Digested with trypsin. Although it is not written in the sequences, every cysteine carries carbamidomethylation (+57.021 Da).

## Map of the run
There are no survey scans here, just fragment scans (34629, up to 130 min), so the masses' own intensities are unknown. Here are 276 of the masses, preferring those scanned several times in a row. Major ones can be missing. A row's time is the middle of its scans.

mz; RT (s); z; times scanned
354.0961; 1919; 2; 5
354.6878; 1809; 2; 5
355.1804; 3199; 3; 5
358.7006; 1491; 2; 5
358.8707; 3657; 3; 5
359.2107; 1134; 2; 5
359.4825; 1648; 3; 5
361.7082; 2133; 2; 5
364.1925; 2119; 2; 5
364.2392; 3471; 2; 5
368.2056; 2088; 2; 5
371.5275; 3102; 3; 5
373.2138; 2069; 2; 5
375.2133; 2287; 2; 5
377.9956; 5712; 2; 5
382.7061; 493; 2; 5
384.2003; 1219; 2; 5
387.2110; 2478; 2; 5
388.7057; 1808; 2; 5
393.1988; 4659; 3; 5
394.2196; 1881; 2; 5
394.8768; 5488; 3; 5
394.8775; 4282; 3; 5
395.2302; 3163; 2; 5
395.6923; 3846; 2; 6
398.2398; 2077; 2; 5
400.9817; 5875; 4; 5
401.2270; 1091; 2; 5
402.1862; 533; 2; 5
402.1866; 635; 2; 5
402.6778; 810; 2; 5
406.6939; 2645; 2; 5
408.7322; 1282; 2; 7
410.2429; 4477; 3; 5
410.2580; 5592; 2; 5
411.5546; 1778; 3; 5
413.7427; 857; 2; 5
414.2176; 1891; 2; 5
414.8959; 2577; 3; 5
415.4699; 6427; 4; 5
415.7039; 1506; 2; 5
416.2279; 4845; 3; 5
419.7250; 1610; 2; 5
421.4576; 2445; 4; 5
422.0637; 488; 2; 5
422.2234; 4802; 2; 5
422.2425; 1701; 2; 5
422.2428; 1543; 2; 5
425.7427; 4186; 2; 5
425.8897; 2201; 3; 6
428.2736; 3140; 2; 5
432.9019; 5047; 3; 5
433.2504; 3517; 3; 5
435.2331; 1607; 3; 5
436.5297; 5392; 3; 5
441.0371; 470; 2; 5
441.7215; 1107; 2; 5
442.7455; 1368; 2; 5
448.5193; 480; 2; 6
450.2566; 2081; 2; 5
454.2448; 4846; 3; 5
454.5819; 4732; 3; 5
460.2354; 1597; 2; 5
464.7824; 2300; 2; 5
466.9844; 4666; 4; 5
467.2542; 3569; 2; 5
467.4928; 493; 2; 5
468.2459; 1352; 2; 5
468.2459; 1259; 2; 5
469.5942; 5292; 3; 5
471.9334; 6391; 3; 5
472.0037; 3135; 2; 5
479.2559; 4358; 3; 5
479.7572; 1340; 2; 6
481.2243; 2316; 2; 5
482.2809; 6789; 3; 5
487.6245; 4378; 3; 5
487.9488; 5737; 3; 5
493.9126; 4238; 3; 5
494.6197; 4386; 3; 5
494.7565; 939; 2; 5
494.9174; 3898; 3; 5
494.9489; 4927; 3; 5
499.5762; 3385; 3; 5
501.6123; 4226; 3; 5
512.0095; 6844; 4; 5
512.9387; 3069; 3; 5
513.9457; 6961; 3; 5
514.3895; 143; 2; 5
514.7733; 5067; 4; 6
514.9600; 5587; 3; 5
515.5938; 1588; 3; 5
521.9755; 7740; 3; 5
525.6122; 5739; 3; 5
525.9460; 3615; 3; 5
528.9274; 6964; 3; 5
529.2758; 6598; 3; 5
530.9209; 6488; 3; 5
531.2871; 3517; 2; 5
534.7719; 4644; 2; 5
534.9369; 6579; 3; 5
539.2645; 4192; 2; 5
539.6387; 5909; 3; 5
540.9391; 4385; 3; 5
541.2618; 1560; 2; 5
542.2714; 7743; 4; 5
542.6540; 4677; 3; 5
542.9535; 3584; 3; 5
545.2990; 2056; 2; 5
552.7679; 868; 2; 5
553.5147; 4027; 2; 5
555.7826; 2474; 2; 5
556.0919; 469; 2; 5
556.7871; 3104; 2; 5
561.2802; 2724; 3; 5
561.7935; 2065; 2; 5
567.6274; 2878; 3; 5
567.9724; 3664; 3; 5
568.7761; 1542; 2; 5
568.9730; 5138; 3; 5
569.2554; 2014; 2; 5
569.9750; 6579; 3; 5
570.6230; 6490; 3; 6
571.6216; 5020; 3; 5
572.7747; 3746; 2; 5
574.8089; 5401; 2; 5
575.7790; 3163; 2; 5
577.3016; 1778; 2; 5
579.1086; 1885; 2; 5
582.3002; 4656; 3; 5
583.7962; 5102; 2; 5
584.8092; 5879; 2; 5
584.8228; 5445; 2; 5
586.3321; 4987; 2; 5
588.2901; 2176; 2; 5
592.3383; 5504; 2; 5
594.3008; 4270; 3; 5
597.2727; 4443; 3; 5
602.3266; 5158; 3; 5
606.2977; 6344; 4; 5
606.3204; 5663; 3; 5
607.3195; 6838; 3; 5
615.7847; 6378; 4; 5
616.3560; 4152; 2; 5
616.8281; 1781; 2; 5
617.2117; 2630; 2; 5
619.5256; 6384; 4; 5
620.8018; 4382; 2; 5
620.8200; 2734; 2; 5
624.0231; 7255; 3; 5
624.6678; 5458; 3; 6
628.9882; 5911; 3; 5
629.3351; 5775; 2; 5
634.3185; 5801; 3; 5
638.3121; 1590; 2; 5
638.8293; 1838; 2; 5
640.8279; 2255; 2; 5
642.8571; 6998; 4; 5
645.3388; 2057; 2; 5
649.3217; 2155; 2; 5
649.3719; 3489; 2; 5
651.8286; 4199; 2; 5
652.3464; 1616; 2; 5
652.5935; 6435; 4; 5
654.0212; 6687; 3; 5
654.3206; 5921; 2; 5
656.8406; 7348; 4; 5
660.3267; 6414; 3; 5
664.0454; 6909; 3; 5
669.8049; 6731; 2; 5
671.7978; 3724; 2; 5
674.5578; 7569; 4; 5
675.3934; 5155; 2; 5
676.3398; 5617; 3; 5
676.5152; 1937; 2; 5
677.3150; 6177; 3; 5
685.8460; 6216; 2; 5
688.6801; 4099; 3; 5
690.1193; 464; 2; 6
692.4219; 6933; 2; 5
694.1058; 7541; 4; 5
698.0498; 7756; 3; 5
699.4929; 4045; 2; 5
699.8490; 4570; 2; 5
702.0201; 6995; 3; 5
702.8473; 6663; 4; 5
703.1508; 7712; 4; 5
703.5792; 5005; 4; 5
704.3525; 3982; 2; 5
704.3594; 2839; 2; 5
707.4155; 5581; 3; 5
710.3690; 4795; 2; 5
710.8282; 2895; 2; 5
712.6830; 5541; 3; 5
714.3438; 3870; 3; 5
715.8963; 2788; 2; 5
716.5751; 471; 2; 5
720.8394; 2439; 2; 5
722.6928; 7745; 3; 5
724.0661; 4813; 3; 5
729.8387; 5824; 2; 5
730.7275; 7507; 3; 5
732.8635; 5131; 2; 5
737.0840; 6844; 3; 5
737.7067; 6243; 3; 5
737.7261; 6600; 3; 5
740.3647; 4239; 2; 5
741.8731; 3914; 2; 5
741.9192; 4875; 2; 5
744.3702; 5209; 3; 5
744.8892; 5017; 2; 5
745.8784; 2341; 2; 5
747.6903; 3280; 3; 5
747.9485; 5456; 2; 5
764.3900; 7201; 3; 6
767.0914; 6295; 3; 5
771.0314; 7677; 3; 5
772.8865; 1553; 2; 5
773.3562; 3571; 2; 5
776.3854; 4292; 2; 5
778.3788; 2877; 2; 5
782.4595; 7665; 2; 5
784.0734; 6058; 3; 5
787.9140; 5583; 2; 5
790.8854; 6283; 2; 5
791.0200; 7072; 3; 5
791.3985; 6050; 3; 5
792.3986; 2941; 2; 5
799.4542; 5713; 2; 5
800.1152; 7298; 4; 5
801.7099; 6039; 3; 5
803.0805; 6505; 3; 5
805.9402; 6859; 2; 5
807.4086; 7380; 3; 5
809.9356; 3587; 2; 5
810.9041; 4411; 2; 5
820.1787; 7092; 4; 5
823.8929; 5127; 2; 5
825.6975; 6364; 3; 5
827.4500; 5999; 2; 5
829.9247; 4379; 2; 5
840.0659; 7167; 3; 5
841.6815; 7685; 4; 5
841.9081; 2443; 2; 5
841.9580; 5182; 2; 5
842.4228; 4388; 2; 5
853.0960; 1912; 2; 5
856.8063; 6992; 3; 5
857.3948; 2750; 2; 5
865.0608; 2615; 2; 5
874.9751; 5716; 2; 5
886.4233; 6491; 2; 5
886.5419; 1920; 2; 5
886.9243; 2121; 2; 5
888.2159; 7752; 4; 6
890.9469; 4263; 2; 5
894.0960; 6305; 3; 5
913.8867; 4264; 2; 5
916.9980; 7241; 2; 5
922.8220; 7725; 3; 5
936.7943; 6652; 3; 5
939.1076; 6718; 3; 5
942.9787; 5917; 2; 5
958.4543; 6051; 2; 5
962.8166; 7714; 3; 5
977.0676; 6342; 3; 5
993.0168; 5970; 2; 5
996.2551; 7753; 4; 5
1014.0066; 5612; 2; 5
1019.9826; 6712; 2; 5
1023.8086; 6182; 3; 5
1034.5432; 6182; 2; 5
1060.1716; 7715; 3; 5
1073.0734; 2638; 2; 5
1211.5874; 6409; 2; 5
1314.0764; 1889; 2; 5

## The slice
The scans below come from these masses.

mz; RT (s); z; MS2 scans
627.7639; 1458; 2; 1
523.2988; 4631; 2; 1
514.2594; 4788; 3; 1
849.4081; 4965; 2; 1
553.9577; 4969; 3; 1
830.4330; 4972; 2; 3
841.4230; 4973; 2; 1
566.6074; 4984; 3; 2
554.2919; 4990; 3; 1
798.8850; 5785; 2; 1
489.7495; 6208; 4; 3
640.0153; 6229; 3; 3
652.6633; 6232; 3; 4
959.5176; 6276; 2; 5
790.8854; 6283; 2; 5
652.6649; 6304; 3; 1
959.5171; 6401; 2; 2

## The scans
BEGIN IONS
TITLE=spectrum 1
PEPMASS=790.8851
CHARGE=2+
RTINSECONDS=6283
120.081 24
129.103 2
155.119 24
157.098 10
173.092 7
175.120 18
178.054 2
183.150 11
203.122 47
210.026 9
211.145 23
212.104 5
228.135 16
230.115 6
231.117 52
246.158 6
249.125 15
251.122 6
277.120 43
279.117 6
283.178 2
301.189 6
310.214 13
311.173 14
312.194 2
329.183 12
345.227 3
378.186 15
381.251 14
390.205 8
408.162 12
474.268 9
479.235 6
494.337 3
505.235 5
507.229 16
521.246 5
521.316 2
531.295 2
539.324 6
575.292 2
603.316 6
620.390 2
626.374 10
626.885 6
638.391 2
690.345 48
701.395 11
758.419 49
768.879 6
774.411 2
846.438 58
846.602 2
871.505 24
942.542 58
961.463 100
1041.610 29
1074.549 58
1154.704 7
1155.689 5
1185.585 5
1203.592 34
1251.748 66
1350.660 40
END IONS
Interpretation: VMFEIDGVSEEVAR
Est. probability: 99%
Lower-ranked matches: none in contention
Peak labels: 120.081: imm(F), 129.103: internal GV-CO, 157.098: internal GV, 175.120: y1+, 203.122: a2+, 231.117: b2+, 246.158: y2+, 249.125: internal FE-CO, 251.122: internal MF-CO, 277.120: internal FE, 279.117: internal MF, 345.227: y3+, 378.186: b3+, 390.205: internal FEI, 408.162: internal MFE, 474.268: y4+, 479.235: a4+, 505.235: internal FEID, 507.229: b4+, 521.246: internal MFEI, 603.316: y5+, 690.345: y6+, 846.438: y8+, 961.463: y9+, 1074.549: y10+, 1185.585: y11-H2O+, 1203.592: y11+, 1350.660: y12+

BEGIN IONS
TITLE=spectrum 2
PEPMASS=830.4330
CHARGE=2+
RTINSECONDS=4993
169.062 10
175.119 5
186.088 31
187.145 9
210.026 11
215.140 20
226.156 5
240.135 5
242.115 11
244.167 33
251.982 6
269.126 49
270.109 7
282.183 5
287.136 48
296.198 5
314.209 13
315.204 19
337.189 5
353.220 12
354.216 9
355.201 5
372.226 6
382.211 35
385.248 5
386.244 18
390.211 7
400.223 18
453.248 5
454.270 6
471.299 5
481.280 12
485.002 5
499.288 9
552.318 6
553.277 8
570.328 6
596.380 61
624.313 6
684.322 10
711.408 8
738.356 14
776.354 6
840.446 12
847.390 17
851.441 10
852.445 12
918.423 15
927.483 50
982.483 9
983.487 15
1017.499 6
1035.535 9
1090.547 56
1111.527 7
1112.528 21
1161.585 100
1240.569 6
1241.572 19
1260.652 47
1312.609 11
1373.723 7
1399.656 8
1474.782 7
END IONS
Interpretation: GQTLVAYSEDPIAAPK
Est. probability: 99%
Lower-ranked matches: none in contention
Peak labels: 169.062: b2-NH3+, 186.088: b2+, 187.145: internal TL-CO, 215.140: internal TL, 226.156: y2-H2O+, 240.135: internal AAP, 244.167: y2+, 269.126: b3-H2O+, 270.109: b3-NH3+, 282.183: internal PIA, 287.136: b3+, 296.198: internal TLV-H2O, 314.209: internal TLV, 315.204: y3+, 353.220: internal PIAA, 372.226: a4+, 382.211: b4-H2O+, 385.248: internal TLVA, 386.244: y4+, 400.223: b4+, 481.280: b5-H2O+, 499.288: b5+, 552.318: b6-H2O+, 570.328: b6+, 596.380: y6+, 711.408: y7+, 840.446: y8+, 927.483: y9+, 1090.547: y10+, 1161.585: y11+, 1260.652: y12+, 1474.782: y14+

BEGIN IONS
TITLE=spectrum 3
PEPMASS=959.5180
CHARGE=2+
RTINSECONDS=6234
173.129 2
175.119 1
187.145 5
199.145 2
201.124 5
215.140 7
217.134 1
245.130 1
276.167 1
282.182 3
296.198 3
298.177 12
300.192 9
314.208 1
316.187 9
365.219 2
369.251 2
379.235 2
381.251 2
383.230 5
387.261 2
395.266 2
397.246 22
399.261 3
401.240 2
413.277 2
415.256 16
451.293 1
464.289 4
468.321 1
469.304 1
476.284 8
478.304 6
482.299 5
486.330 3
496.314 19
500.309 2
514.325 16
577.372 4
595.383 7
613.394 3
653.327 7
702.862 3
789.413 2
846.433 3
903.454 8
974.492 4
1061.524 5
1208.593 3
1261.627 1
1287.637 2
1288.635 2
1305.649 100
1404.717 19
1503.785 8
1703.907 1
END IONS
Interpretation: TITVVVPFSAGGPTDTVTR
Est. probability: 99%
Lower-ranked matches: none in contention
Peak labels: 173.129: internal TV-CO, 175.119: y1+, 187.145: a2+, 199.145: internal VV, 201.124: internal TV, 215.140: b2+, 217.134: internal PF-CO, 245.130: internal PF, 276.167: y2+, 282.182: internal TVV-H2O, 296.198: internal VVP, 298.177: b3-H2O+, 300.192: internal TVV, 314.208: internal ITV, 316.187: b3+, 387.261: a4+, 395.266: internal VVVP, 397.246: b4-H2O+, 399.261: internal TVVV, 413.277: internal ITVV, 415.256: b4+, 476.284: y4+, 486.330: a5+, 496.314: b5-H2O+, 514.325: b5+, 595.383: b6-H2O+, 613.394: b6+, 653.327: y13++, 702.862: y14++, 789.413: y7+, 846.433: y8+, 903.454: y9+, 974.492: y10+, 1061.524: y11+, 1208.593: y12+, 1287.637: y13-H2O+, 1288.635: y13-H2O+ isotope, 1305.649: y13+, 1404.717: y14+, 1503.785: y15+, 1703.907: y17+

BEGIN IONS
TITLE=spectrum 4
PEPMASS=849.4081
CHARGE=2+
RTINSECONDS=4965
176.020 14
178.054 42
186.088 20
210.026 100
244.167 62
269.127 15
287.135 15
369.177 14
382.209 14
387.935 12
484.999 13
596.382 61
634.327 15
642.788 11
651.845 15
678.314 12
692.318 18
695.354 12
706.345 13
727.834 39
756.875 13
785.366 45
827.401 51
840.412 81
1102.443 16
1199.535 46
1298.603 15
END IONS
Interpretation: GQTLVAYSEDPIAAPK with a calcium ion in place of two protons (+37.947 Da); the site is not settled
Est. probability: 40%
Lower-ranked matches: none in contention
Peak labels: 186.088: b2+, 244.167: y2+, 269.127: b3-H2O+, 287.135: b3+, 382.209: b4-H2O+, 596.382: y6+, 706.345: y13++, 756.875: y14++, 840.412: prec-H2O++, 1102.443: b10+, 1199.535: y11+, 1298.603: y12+

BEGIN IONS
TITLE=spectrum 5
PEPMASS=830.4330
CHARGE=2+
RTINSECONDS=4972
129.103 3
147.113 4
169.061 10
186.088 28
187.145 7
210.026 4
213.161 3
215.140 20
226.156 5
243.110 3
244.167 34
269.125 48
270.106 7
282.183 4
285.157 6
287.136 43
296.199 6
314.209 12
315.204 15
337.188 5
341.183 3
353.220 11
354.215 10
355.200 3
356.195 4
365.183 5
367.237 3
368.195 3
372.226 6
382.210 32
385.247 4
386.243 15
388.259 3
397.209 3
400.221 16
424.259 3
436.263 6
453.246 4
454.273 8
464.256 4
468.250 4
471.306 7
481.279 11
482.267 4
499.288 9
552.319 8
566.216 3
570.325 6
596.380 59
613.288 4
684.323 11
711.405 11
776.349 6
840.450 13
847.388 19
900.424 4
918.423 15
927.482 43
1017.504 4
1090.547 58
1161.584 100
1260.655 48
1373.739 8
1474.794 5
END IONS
Same precursor as scan 2 and at about the same time. Recurring here: scan 2's y6+, y7+, y8+, y9+, y10+, y11+, y12+ and y14+.
Interpretation: GQTLVAYSEDPIAAPK
Est. probability: 99%
Lower-ranked matches: none in contention
Peak labels: 129.103: y1-H2O+, 147.113: y1+, 169.061: b2-NH3+, 186.088: b2+, 187.145: internal TL-CO, 213.161: internal LV, 215.140: internal TL, 226.156: y2-H2O+, 244.167: y2+, 269.125: b3-H2O+, 270.106: b3-NH3+, 282.183: internal PIA, 287.136: b3+, 296.199: internal TLV-H2O, 314.209: internal TLV, 315.204: y3+, 353.220: internal PIAA, 372.226: a4+, 382.210: b4-H2O+, 385.247: internal TLVA, 386.243: y4+, 397.209: internal DPIA, 400.221: b4+, 481.279: b5-H2O+, 482.267: b5-NH3+, 499.288: b5+, 552.319: b6-H2O+, 570.325: b6+, 596.380: y6+, 711.405: y7+, 840.450: y8+, 927.482: y9+, 1090.547: y10+, 1161.584: y11+, 1260.655: y12+, 1373.739: y13+, 1474.794: y14+

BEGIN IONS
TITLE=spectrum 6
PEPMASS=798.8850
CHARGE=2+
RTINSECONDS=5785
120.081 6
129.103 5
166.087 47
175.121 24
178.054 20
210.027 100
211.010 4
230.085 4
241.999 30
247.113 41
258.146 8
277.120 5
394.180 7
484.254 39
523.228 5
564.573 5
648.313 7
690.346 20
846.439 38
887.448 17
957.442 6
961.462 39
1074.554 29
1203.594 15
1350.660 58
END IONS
Compared with scan 1, this peptide measures about 16.00 Da heavier. Recurring here: that scan's y1+, y6+, y8+, y9+, y10+, y11+ and y12+. Shifted by that mass: scan 1's b2+ to 247.113, b3+ to 394.180, b4+ to 523.228.
Interpretation: VM(ox)FEIDGVSEEVAR
Est. probability: 99%
Lower-ranked matches: none in contention
Peak labels: 120.081: imm(F), 175.121: y1+, 247.113: b2+, 277.120: internal FE, 394.180: b3+, 523.228: b4+, 690.346: y6+, 846.439: y8+, 961.462: y9+, 1074.554: y10+, 1203.594: y11+, 1350.660: y12+

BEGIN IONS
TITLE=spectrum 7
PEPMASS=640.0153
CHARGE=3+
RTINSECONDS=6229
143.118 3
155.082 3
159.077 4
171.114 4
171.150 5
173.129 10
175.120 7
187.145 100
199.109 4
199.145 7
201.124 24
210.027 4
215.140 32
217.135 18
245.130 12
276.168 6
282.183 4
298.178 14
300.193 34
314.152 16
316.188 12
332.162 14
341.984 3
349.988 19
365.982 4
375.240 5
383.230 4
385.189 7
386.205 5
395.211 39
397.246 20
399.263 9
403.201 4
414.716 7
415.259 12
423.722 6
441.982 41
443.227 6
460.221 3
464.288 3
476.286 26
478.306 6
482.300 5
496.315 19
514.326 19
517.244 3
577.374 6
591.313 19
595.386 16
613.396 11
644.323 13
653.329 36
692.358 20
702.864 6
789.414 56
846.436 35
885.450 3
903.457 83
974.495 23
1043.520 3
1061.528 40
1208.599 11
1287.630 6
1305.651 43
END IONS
Same neutral mass as scan 3, in a different charge state and at about the same time. The peaks in common include that scan's y8+, y9+, y10+, y11+, y12+, y13+, y13++ and y14++.
Interpretation: TITVVVPFSAGGPTDTVTR
Est. probability: 99%
Lower-ranked matches: none in contention
Peak labels: 155.082: internal GP, 159.077: internal SA, 171.114: internal PT-CO, 171.150: internal VV-CO, 173.129: internal TV-CO, 175.120: y1+, 187.145: a2+, 199.109: internal PT, 199.145: internal VV, 201.124: internal TV, 215.140: b2+, 217.135: internal PF-CO, 245.130: internal PF, 276.168: y2+, 282.183: internal TVV-H2O, 298.178: b3-H2O+, 300.193: internal TVV, 314.152: internal PFS-H2O, 316.188: b3+, 332.162: internal PFS, 375.240: y3+, 386.205: y7-H2O++, 395.211: y7++, 397.246: b4-H2O+, 399.263: internal TVVV, 403.201: internal PFSA, 414.716: y8-H2O++, 415.259: b4+, 423.722: y8++, 443.227: y9-H2O++, 460.221: internal PFSAG, 476.286: y4+, 496.315: b5-H2O+, 514.326: b5+, 517.244: internal PFSAGG, 591.313: y5+, 595.386: b6-H2O+, 613.396: b6+, 644.323: y13-H2O++, 653.329: y13++, 692.358: y6+, 702.864: y14++, 789.414: y7+, 846.436: y8+, 885.450: y9-H2O+, 903.457: y9+, 974.495: y10+, 1043.520: y11-H2O+, 1061.528: y11+, 1208.599: y12+, 1287.630: y13-H2O+, 1305.651: y13+

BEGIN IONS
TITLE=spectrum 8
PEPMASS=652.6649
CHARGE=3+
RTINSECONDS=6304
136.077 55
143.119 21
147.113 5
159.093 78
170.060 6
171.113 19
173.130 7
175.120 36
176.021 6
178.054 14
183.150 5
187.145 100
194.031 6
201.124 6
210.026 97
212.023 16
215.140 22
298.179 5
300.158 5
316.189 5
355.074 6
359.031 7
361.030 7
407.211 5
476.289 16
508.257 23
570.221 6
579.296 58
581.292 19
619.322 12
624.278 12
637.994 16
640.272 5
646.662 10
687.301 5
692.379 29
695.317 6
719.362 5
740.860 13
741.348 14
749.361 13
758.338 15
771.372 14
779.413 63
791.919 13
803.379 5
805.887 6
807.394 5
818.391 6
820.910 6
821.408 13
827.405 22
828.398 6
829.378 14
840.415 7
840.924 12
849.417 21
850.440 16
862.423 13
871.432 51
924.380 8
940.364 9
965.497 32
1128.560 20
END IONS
Interpretation: unknown

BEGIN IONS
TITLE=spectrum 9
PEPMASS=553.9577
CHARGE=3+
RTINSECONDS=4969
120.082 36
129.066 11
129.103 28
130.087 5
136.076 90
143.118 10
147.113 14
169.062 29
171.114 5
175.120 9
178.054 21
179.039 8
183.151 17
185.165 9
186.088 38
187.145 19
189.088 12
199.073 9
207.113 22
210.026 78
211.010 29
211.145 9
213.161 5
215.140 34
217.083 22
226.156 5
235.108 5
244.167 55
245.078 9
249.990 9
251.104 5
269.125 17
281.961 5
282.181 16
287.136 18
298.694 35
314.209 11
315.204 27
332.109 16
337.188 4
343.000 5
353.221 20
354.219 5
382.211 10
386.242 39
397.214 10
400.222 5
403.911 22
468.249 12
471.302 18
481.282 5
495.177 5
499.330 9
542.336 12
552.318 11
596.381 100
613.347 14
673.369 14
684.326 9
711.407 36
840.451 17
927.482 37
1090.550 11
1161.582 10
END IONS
The same neutral mass as scan 2, at another charge and at about the same time. Shared peaks include that scan's y3+, y4+, y6+, y7+, y8+, y9+, y10+ and y11+.
Interpretation: GQTLVAYSEDPIAAPK
Est. probability: 99%
Lower-ranked matches: none in contention
Peak labels: 129.103: y1-H2O+, 130.087: y1-NH3+, 136.076: imm(Y), 143.118: internal VA-CO, 147.113: y1+, 169.062: b2-NH3+, 171.114: internal VA, 183.151: internal PI-CO, 185.165: internal LV-CO, 186.088: b2+, 187.145: internal TL-CO, 189.088: internal SE-CO, 199.073: internal SE-H2O, 207.113: internal AY-CO, 211.145: internal PI, 213.161: internal LV, 215.140: internal TL, 217.083: internal SE, 226.156: y2-H2O+, 235.108: internal AY, 244.167: y2+, 245.078: internal ED, 251.104: internal YS, 269.125: b3-H2O+, 282.181: internal PIA, 287.136: b3+, 298.694: y6++, 314.209: internal TLV, 315.204: y3+, 332.109: internal SED, 353.221: internal PIAA, 382.211: b4-H2O+, 386.242: y4+, 400.222: b4+, 481.282: b5-H2O+, 495.177: internal YSED, 499.330: y5+, 552.318: b6-H2O+, 596.381: y6+, 711.407: y7+, 840.451: y8+, 927.482: y9+, 1090.550: y10+, 1161.582: y11+

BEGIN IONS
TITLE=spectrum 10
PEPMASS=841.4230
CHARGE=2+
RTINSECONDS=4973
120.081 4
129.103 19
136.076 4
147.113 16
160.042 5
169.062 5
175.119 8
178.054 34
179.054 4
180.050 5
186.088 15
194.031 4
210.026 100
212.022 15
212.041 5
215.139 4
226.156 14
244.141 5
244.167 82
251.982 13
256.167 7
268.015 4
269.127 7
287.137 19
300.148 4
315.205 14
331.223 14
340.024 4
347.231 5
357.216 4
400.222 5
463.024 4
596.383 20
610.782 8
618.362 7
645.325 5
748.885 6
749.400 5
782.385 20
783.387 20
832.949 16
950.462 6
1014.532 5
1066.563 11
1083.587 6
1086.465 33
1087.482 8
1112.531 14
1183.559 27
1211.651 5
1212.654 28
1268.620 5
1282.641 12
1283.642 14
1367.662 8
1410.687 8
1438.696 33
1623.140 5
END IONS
Relative to scan 2, this peptide measures about 21.98 Da heavier. Recurring here: scan 2's b2+, b3+, b4+, y2+, y3+ and y6+. Shifted by that mass: that scan's y10+ to 1112.531, y11+ to 1183.559, y12+ to 1282.641.
Interpretation: GQTLVAYSEDPIAAPK with a sodium ion in place of a proton (+21.982 Da) (unlocalised)
Est. probability: 90%
Lower-ranked matches: none in contention
Peak labels: 129.103: y1-H2O+, 136.076: imm(Y), 147.113: y1+, 169.062: b2-NH3+, 186.088: b2+, 215.139: internal TL, 226.156: y2-H2O+, 244.167: y2+, 256.167: internal IAA, 269.127: b3-H2O+, 287.137: b3+, 315.205: y3+, 400.222: b4+, 596.383: y6+, 748.885: y14++, 1086.465: b10+, 1112.531: y10+, 1183.559: y11+, 1282.641: y12+, 1283.642: y12+ isotope, 1367.662: b13+, 1410.687: a14+, 1438.696: b14+

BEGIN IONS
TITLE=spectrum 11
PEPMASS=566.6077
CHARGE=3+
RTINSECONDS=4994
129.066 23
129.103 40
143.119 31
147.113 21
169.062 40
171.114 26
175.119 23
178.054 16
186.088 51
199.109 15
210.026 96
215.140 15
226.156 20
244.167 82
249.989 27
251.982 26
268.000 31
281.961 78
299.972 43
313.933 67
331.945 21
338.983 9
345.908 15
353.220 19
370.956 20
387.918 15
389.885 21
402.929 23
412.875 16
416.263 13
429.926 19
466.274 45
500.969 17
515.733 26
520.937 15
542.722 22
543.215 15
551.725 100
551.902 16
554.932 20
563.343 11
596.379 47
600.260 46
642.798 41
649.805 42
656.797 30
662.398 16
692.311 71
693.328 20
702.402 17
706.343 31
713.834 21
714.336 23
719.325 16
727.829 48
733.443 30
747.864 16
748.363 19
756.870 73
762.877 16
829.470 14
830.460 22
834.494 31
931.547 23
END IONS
Interpretation: GQTLVAYSEDPIAAPK plus a calcium ion in place of two protons (+37.947 Da), site not determined
Est. probability: 40%
Lower-ranked matches: none in contention
Peak labels: 129.103: y1-H2O+, 147.113: y1+, 169.062: b2-NH3+, 186.088: b2+, 226.156: y2-H2O+, 244.167: y2+, 353.220: internal PIAA, 596.379: y6+, 649.805: y12++, 706.343: y13++, 747.864: y14-H2O++, 748.363: y14-NH3++, 756.870: y14++

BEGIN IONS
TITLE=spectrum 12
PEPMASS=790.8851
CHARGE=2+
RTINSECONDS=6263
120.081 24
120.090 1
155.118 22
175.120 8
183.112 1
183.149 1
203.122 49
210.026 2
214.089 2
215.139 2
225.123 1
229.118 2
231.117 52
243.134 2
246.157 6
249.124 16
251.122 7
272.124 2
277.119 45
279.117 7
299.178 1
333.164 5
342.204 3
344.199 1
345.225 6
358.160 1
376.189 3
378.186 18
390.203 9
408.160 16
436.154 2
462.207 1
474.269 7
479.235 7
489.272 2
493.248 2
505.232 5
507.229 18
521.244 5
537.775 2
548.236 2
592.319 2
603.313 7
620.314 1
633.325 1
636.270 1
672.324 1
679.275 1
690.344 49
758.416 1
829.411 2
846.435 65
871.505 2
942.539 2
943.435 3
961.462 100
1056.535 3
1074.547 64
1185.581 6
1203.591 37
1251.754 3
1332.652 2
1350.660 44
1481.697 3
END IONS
Same precursor as scan 1 and at about the same time. The peaks in common include that scan's y4+, y5+, y6+, y8+, y9+, y10+, y11+ and y12+.
Interpretation: VMFEIDGVSEEVAR
Est. probability: 99%
Lower-ranked matches: none in contention
Peak labels: 120.081: imm(F), 175.120: y1+, 203.122: a2+, 215.139: internal EI-CO, 225.123: internal EI-H2O, 229.118: internal ID, 231.117: b2+, 243.134: internal EI, 246.157: y2+, 249.124: internal FE-CO, 251.122: internal MF-CO, 272.124: internal DGV, 277.119: internal FE, 279.117: internal MF, 345.225: y3+, 358.160: internal EID, 378.186: b3+, 390.203: internal FEI, 408.160: internal MFE, 474.269: y4+, 479.235: a4+, 505.232: internal FEID, 507.229: b4+, 521.244: internal MFEI, 537.775: y10++, 592.319: a5+, 603.313: y5+, 620.314: b5+, 690.344: y6+, 829.411: y8-NH3+, 846.435: y8+, 961.462: y9+, 1056.535: y10-H2O+, 1074.547: y10+, 1185.581: y11-H2O+, 1203.591: y11+, 1332.652: y12-H2O+, 1350.660: y12+, 1481.697: y13+

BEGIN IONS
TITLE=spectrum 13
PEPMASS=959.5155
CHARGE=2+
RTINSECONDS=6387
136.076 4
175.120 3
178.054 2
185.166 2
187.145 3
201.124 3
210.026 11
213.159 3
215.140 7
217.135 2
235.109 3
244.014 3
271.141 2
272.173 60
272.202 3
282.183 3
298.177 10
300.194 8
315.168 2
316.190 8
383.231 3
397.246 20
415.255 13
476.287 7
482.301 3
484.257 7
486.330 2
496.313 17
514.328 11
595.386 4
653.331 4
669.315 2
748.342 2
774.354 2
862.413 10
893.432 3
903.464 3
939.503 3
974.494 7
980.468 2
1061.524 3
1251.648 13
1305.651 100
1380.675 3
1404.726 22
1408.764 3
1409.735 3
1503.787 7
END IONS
Same precursor as scan 3, but 3 min later. The peaks in common include that scan's y4+, y9+, y10+, y11+, y13+, y13++, y14+ and y15+.
Interpretation: TITVVVPFSAGGPTDTVTR
Est. probability: 99%
Lower-ranked matches: none in contention
Peak labels: 175.120: y1+, 187.145: a2+, 201.124: internal TV, 215.140: b2+, 235.109: internal FS, 282.183: internal TVV-H2O, 298.177: b3-H2O+, 300.194: internal TVV, 316.190: b3+, 397.246: b4-H2O+, 415.255: b4+, 476.287: y4+, 486.330: a5+, 496.313: b5-H2O+, 514.328: b5+, 595.386: b6-H2O+, 653.331: y13++, 903.464: y9+, 974.494: y10+, 1061.524: y11+, 1305.651: y13+, 1404.726: y14+, 1503.787: y15+

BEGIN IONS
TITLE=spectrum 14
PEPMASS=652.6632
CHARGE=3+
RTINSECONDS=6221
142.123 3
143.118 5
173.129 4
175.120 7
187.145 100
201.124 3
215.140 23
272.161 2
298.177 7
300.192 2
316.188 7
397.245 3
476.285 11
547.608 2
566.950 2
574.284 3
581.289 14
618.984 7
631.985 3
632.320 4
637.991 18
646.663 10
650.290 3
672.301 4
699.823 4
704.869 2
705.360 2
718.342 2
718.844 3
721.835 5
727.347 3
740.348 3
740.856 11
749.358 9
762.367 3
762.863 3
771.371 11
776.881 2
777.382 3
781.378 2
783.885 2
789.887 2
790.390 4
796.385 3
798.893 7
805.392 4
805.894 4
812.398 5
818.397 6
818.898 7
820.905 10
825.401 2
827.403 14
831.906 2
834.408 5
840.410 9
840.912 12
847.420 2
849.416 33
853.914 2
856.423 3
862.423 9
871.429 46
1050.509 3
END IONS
Interpretation: TITVVVPFSAGGPTDTVTR plus a calcium ion in place of two protons (+37.947 Da), site not determined
Est. probability: 40%
Lower-ranked matches: none in contention
Peak labels: 173.129: internal TV-CO, 175.120: y1+, 187.145: a2+, 201.124: internal TV, 215.140: b2+, 298.177: b3-H2O+, 300.192: internal TVV, 316.188: b3+, 397.245: b4-H2O+, 476.285: y4+, 547.608: y16+++, 581.289: y17+++, 618.984: y18+++, 646.663: prec-H2O+++, 672.301: y13++, 721.835: y14++, 762.367: y15-H2O++, 762.863: y15-NH3++, 771.371: y15++, 812.398: y16-NH3++, 820.905: y16++, 862.423: y17-H2O++, 871.429: y17++

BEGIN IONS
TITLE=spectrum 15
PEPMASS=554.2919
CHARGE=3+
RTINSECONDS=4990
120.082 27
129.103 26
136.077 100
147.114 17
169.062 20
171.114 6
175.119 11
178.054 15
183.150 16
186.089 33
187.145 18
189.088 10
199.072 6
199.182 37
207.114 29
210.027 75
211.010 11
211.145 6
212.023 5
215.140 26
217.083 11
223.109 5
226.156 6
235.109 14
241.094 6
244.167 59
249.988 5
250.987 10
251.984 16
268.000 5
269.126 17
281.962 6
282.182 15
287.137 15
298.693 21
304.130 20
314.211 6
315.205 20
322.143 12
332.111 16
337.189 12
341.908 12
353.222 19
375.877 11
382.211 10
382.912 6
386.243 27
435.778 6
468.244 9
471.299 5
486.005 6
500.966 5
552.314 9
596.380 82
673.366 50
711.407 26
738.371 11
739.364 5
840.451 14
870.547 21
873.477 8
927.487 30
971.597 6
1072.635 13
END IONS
Interpretation: GQTLVAYSEDPIAAPK as its M+1 isotope
Est. probability: 99%
Lower-ranked matches: none in contention
Peak labels: 129.103: y1-H2O+, 136.077: imm(Y), 147.114: y1+, 169.062: b2-NH3+, 171.114: internal VA, 183.150: internal PI-CO, 186.089: b2+, 187.145: internal TL-CO, 189.088: internal SE-CO, 199.072: internal SE-H2O, 207.114: internal AY-CO, 211.145: internal PI, 215.140: internal TL, 217.083: internal SE, 226.156: y2-H2O+, 235.109: internal AY, 244.167: y2+, 269.126: b3-H2O+, 282.182: internal PIA, 287.137: b3+, 298.693: y6++, 304.130: internal AYS-H2O, 314.211: internal TLV, 315.205: y3+, 322.143: internal AYS, 332.111: internal SED, 353.222: internal PIAA, 382.211: b4-H2O+, 386.243: y4+, 552.314: b6-H2O+, 596.380: y6+, 711.407: y7+, 840.451: y8+, 927.487: y9+

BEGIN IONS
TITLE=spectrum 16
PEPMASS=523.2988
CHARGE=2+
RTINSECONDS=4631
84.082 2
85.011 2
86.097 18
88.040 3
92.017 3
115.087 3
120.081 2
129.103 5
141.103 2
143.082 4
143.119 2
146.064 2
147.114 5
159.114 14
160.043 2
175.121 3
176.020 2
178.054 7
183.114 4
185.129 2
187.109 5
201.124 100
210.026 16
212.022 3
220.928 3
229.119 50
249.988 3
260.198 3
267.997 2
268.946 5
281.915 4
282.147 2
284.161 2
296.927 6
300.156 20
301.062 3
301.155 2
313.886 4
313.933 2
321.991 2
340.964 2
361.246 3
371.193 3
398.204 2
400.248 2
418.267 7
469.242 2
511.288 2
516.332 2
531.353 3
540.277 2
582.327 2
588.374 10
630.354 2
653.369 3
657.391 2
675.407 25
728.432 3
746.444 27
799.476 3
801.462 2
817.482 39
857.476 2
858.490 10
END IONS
Interpretation: DLAASGLGTLK
Est. probability: 99%
Lower-ranked matches: none in contention
Peak labels: 84.082: imm(K-NH3), 86.097: imm(L/I), 88.040: a1+, 115.087: internal AA-CO, 129.103: y1-H2O+, 143.082: internal AA, 147.114: y1+, 185.129: internal LA, 201.124: a2+, 229.119: b2+, 260.198: y2+, 282.147: b3-H2O+, 300.156: b3+, 361.246: y3+, 371.193: b4+, 418.267: y4+, 531.353: y5+, 588.374: y6+, 657.391: y7-H2O+, 675.407: y7+, 728.432: y8-H2O+, 746.444: y8+, 799.476: y9-H2O+, 817.482: y9+

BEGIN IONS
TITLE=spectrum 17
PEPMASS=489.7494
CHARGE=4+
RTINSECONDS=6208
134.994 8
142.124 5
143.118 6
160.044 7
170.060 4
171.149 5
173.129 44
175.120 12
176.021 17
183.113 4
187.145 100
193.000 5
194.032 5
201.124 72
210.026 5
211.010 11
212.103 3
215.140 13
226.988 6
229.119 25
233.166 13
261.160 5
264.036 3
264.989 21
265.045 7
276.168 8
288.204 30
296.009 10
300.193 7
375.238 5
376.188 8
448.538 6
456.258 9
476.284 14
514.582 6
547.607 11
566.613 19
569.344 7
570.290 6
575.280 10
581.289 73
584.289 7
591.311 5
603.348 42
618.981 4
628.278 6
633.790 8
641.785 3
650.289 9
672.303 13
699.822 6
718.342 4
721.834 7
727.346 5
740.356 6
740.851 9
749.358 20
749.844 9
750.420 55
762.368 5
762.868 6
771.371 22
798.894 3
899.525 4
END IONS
Interpretation: TITVVVPFSAGGPTDTVTR + a calcium ion in place of two protons (+37.947 Da) (site open)
Est. probability: 40%
Lower-ranked matches: none in contention
Peak labels: 175.120: y1+, 187.145: a2+, 212.103: internal GGP, 215.140: b2+, 276.168: y2+, 300.193: internal TVV, 375.238: y3+, 476.284: y4+, 672.303: y13++, 721.834: y14++, 762.368: y15-H2O++, 762.868: y15-H2O++ isotope, 771.371: y15++

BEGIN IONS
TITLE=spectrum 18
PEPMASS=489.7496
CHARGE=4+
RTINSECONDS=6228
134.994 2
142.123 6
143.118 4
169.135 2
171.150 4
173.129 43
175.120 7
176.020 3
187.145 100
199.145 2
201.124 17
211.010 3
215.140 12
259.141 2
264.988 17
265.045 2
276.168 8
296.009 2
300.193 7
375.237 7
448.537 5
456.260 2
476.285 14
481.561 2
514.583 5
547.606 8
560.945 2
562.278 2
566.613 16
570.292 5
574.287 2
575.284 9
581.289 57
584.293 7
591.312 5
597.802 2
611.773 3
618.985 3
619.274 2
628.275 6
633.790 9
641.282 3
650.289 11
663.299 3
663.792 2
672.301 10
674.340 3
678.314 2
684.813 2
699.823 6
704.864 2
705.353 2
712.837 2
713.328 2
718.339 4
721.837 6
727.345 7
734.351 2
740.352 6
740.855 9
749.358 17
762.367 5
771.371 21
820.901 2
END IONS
Against scan 7, this peptide measures about 37.95 Da heavier. Recurring here: that scan's b2+, y1+, y2+, y3+ and y4+. Moved by the same mass, divided by the ion's charge: scan 7's y13++ to 672.301, y14++ to 721.837.
Interpretation: TITVVVPFSAGGPTDTVTR, carrying a calcium ion in place of two protons (+37.947 Da) at an undetermined site
Est. probability: 90%
Lower-ranked matches: none in contention
Peak labels: 175.120: y1+, 187.145: a2+, 215.140: b2+, 259.141: y2-NH3+, 276.168: y2+, 300.193: internal TVV, 375.237: y3+, 476.285: y4+, 663.299: y13-H2O++, 663.792: y13-NH3++, 672.301: y13++, 712.837: y14-H2O++, 713.328: y14-NH3++, 721.837: y14++, 762.367: y15-H2O++, 771.371: y15++, 820.901: y16++

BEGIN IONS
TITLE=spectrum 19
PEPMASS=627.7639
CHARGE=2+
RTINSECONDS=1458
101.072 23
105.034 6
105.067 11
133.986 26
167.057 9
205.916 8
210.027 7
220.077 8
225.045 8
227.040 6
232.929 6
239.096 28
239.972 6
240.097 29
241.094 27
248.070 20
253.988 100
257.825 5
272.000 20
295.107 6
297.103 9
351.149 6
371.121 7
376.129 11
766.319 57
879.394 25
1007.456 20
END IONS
Interpretation: SCQISCEQSR
Est. probability: 45%
Lower-ranked matches: SCQLSCEQSR (45%)
The I/L forms fit the peaks equally well.
Peak labels (first sequence): 101.072: imm(Q), 220.077: a2+, 248.070: b2+, 376.129: b3+, 766.319: y6+, 879.394: y7+, 1007.456: y8+

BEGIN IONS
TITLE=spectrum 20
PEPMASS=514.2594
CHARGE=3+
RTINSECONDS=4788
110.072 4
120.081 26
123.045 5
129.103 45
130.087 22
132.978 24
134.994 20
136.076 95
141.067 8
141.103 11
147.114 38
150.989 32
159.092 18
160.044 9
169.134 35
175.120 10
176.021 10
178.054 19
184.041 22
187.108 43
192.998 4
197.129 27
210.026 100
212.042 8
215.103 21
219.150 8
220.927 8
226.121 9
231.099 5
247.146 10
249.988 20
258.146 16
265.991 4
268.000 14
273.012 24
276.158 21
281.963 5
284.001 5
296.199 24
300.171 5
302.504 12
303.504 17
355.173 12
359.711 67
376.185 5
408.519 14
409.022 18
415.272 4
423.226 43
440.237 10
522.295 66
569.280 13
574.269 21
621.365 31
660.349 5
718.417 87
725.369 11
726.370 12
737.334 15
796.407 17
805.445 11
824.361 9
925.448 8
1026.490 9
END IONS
Interpretation: DVIWTEAGVEGAHR as its M+1 isotope
Est. probability: 90%
Lower-ranked matches: none in contention
Peak labels: 110.072: imm(H), 159.092: imm(W), 175.120: y1+, 187.108: a2+, 215.103: b2+, 440.237: y4+, 569.280: y5+, 725.369: y7+, 726.370: y7+ isotope, 796.407: y8+, 925.448: y9+, 1026.490: y10+

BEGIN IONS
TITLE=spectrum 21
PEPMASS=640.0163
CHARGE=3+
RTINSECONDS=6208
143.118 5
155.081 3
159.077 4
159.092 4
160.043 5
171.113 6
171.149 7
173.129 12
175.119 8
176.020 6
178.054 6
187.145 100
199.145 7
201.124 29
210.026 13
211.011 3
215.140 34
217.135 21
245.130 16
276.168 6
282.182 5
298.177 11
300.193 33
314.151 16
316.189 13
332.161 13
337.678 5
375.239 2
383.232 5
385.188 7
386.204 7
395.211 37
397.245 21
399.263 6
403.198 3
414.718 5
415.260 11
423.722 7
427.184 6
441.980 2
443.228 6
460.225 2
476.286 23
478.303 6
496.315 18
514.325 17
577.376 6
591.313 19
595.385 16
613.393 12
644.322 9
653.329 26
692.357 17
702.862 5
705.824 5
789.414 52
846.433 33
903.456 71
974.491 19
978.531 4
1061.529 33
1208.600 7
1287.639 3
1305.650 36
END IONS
Same precursor as scan 7 and at about the same time. Recurring here: that scan's y8++, y9+, y10+, y11+, y12+, y13+, y13++ and y14++.
Interpretation: TITVVVPFSAGGPTDTVTR
Est. probability: 99%
Lower-ranked matches: none in contention
Peak labels: 155.081: internal GP, 159.077: internal SA, 171.149: internal VV-CO, 173.129: internal TV-CO, 175.119: y1+, 187.145: a2+, 199.145: internal VV, 201.124: internal TV, 215.140: b2+, 217.135: internal PF-CO, 245.130: internal PF, 276.168: y2+, 282.182: internal TVV-H2O, 298.177: b3-H2O+, 300.193: internal TVV, 314.151: internal PFS-H2O, 316.189: b3+, 332.161: internal PFS, 337.678: y6-H2O++, 375.239: y3+, 386.204: y7-H2O++, 395.211: y7++, 397.245: b4-H2O+, 399.263: internal TVVV, 403.198: internal PFSA, 414.718: y8-H2O++, 415.260: b4+, 423.722: y8++, 443.228: y9-H2O++, 476.286: y4+, 496.315: b5-H2O+, 514.325: b5+, 591.313: y5+, 595.385: b6-H2O+, 613.393: b6+, 644.322: y13-H2O++, 653.329: y13++, 692.357: y6+, 702.862: y14++, 789.414: y7+, 846.433: y8+, 903.456: y9+, 974.491: y10+, 1061.529: y11+, 1208.600: y12+, 1287.639: y13-H2O+, 1305.650: y13+

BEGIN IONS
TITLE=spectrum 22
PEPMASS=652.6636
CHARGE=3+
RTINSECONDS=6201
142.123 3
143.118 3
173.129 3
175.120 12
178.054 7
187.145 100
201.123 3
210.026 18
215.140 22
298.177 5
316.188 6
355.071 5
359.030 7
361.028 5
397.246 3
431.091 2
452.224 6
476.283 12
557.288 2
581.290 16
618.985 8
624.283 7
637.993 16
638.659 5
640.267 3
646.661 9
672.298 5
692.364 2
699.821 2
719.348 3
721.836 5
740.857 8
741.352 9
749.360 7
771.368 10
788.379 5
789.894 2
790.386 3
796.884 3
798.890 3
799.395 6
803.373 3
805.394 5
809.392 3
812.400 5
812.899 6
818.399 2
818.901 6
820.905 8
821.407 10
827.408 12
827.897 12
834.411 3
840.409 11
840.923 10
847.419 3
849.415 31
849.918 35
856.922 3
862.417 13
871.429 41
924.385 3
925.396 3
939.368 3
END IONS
Same neutral mass and time as scan 18, whose b2+, y4+, y13++, y14++, y15++ and y16++ are here too. So this is probably the same peptide, though this scan can't settle it alone.
Interpretation: none found

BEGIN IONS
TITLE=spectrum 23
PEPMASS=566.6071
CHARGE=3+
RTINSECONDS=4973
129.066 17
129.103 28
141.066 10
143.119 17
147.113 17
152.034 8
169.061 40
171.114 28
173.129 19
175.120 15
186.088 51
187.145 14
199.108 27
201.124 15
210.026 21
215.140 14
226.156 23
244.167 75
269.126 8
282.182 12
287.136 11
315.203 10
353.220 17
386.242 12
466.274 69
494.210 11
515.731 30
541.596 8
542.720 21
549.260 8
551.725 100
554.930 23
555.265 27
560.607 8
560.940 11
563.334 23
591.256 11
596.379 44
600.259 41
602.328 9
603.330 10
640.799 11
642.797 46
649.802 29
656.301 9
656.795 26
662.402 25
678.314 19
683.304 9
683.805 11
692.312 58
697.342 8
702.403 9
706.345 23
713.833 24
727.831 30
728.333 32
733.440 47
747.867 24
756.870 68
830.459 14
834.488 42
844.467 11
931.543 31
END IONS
Compared with scan 2, this peptide measures about 37.95 Da heavier. The peaks in common include scan 2's b2+, b3+, y2+, y3+, y4+ and y6+.
Interpretation: GQTLVAYSEDPIAAPK plus a calcium ion in place of two protons (+37.947 Da), site not determined
Est. probability: 90%
Lower-ranked matches: none in contention
Peak labels: 129.103: y1-H2O+, 147.113: y1+, 169.061: b2-NH3+, 186.088: b2+, 226.156: y2-H2O+, 244.167: y2+, 269.126: b3-H2O+, 282.182: internal PIA, 287.136: b3+, 315.203: y3+, 353.220: internal PIAA, 386.242: y4+, 560.607: prec-H2O+++, 560.940: prec-H2O+++ isotope, 596.379: y6+, 640.799: y12-H2O++, 649.802: y12++, 697.342: y13-H2O++, 706.345: y13++, 747.867: y14-H2O++, 756.870: y14++

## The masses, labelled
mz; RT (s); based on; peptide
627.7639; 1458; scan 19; SCQISCEQSR (I or L uncertain)
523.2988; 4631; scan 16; DLAASGLGTLK
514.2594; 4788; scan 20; DVIWTEAGVEGAHR as its M+1 isotope
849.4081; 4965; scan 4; GQTLVAYSEDPIAAPK with a calcium ion in place of two protons (+37.947 Da) (unlocalised) (only a guess)
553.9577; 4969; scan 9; GQTLVAYSEDPIAAPK
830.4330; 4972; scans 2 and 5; GQTLVAYSEDPIAAPK
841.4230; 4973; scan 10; GQTLVAYSEDPIAAPK with a sodium ion in place of a proton (+21.982 Da) (unlocalised)
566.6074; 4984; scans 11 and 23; GQTLVAYSEDPIAAPK, carrying a calcium ion in place of two protons (+37.947 Da) at an undetermined site
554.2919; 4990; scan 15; GQTLVAYSEDPIAAPK as its M+1 isotope
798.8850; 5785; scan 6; VM(ox)FEIDGVSEEVAR
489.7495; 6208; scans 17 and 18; TITVVVPFSAGGPTDTVTR plus a calcium ion in place of two protons (+37.947 Da), site not determined
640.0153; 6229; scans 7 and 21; TITVVVPFSAGGPTDTVTR
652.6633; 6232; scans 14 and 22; TITVVVPFSAGGPTDTVTR plus a calcium ion in place of two protons (+37.947 Da), site not determined (only a guess)
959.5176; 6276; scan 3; TITVVVPFSAGGPTDTVTR
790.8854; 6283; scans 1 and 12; VMFEIDGVSEEVAR
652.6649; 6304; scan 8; unknown
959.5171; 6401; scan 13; TITVVVPFSAGGPTDTVTR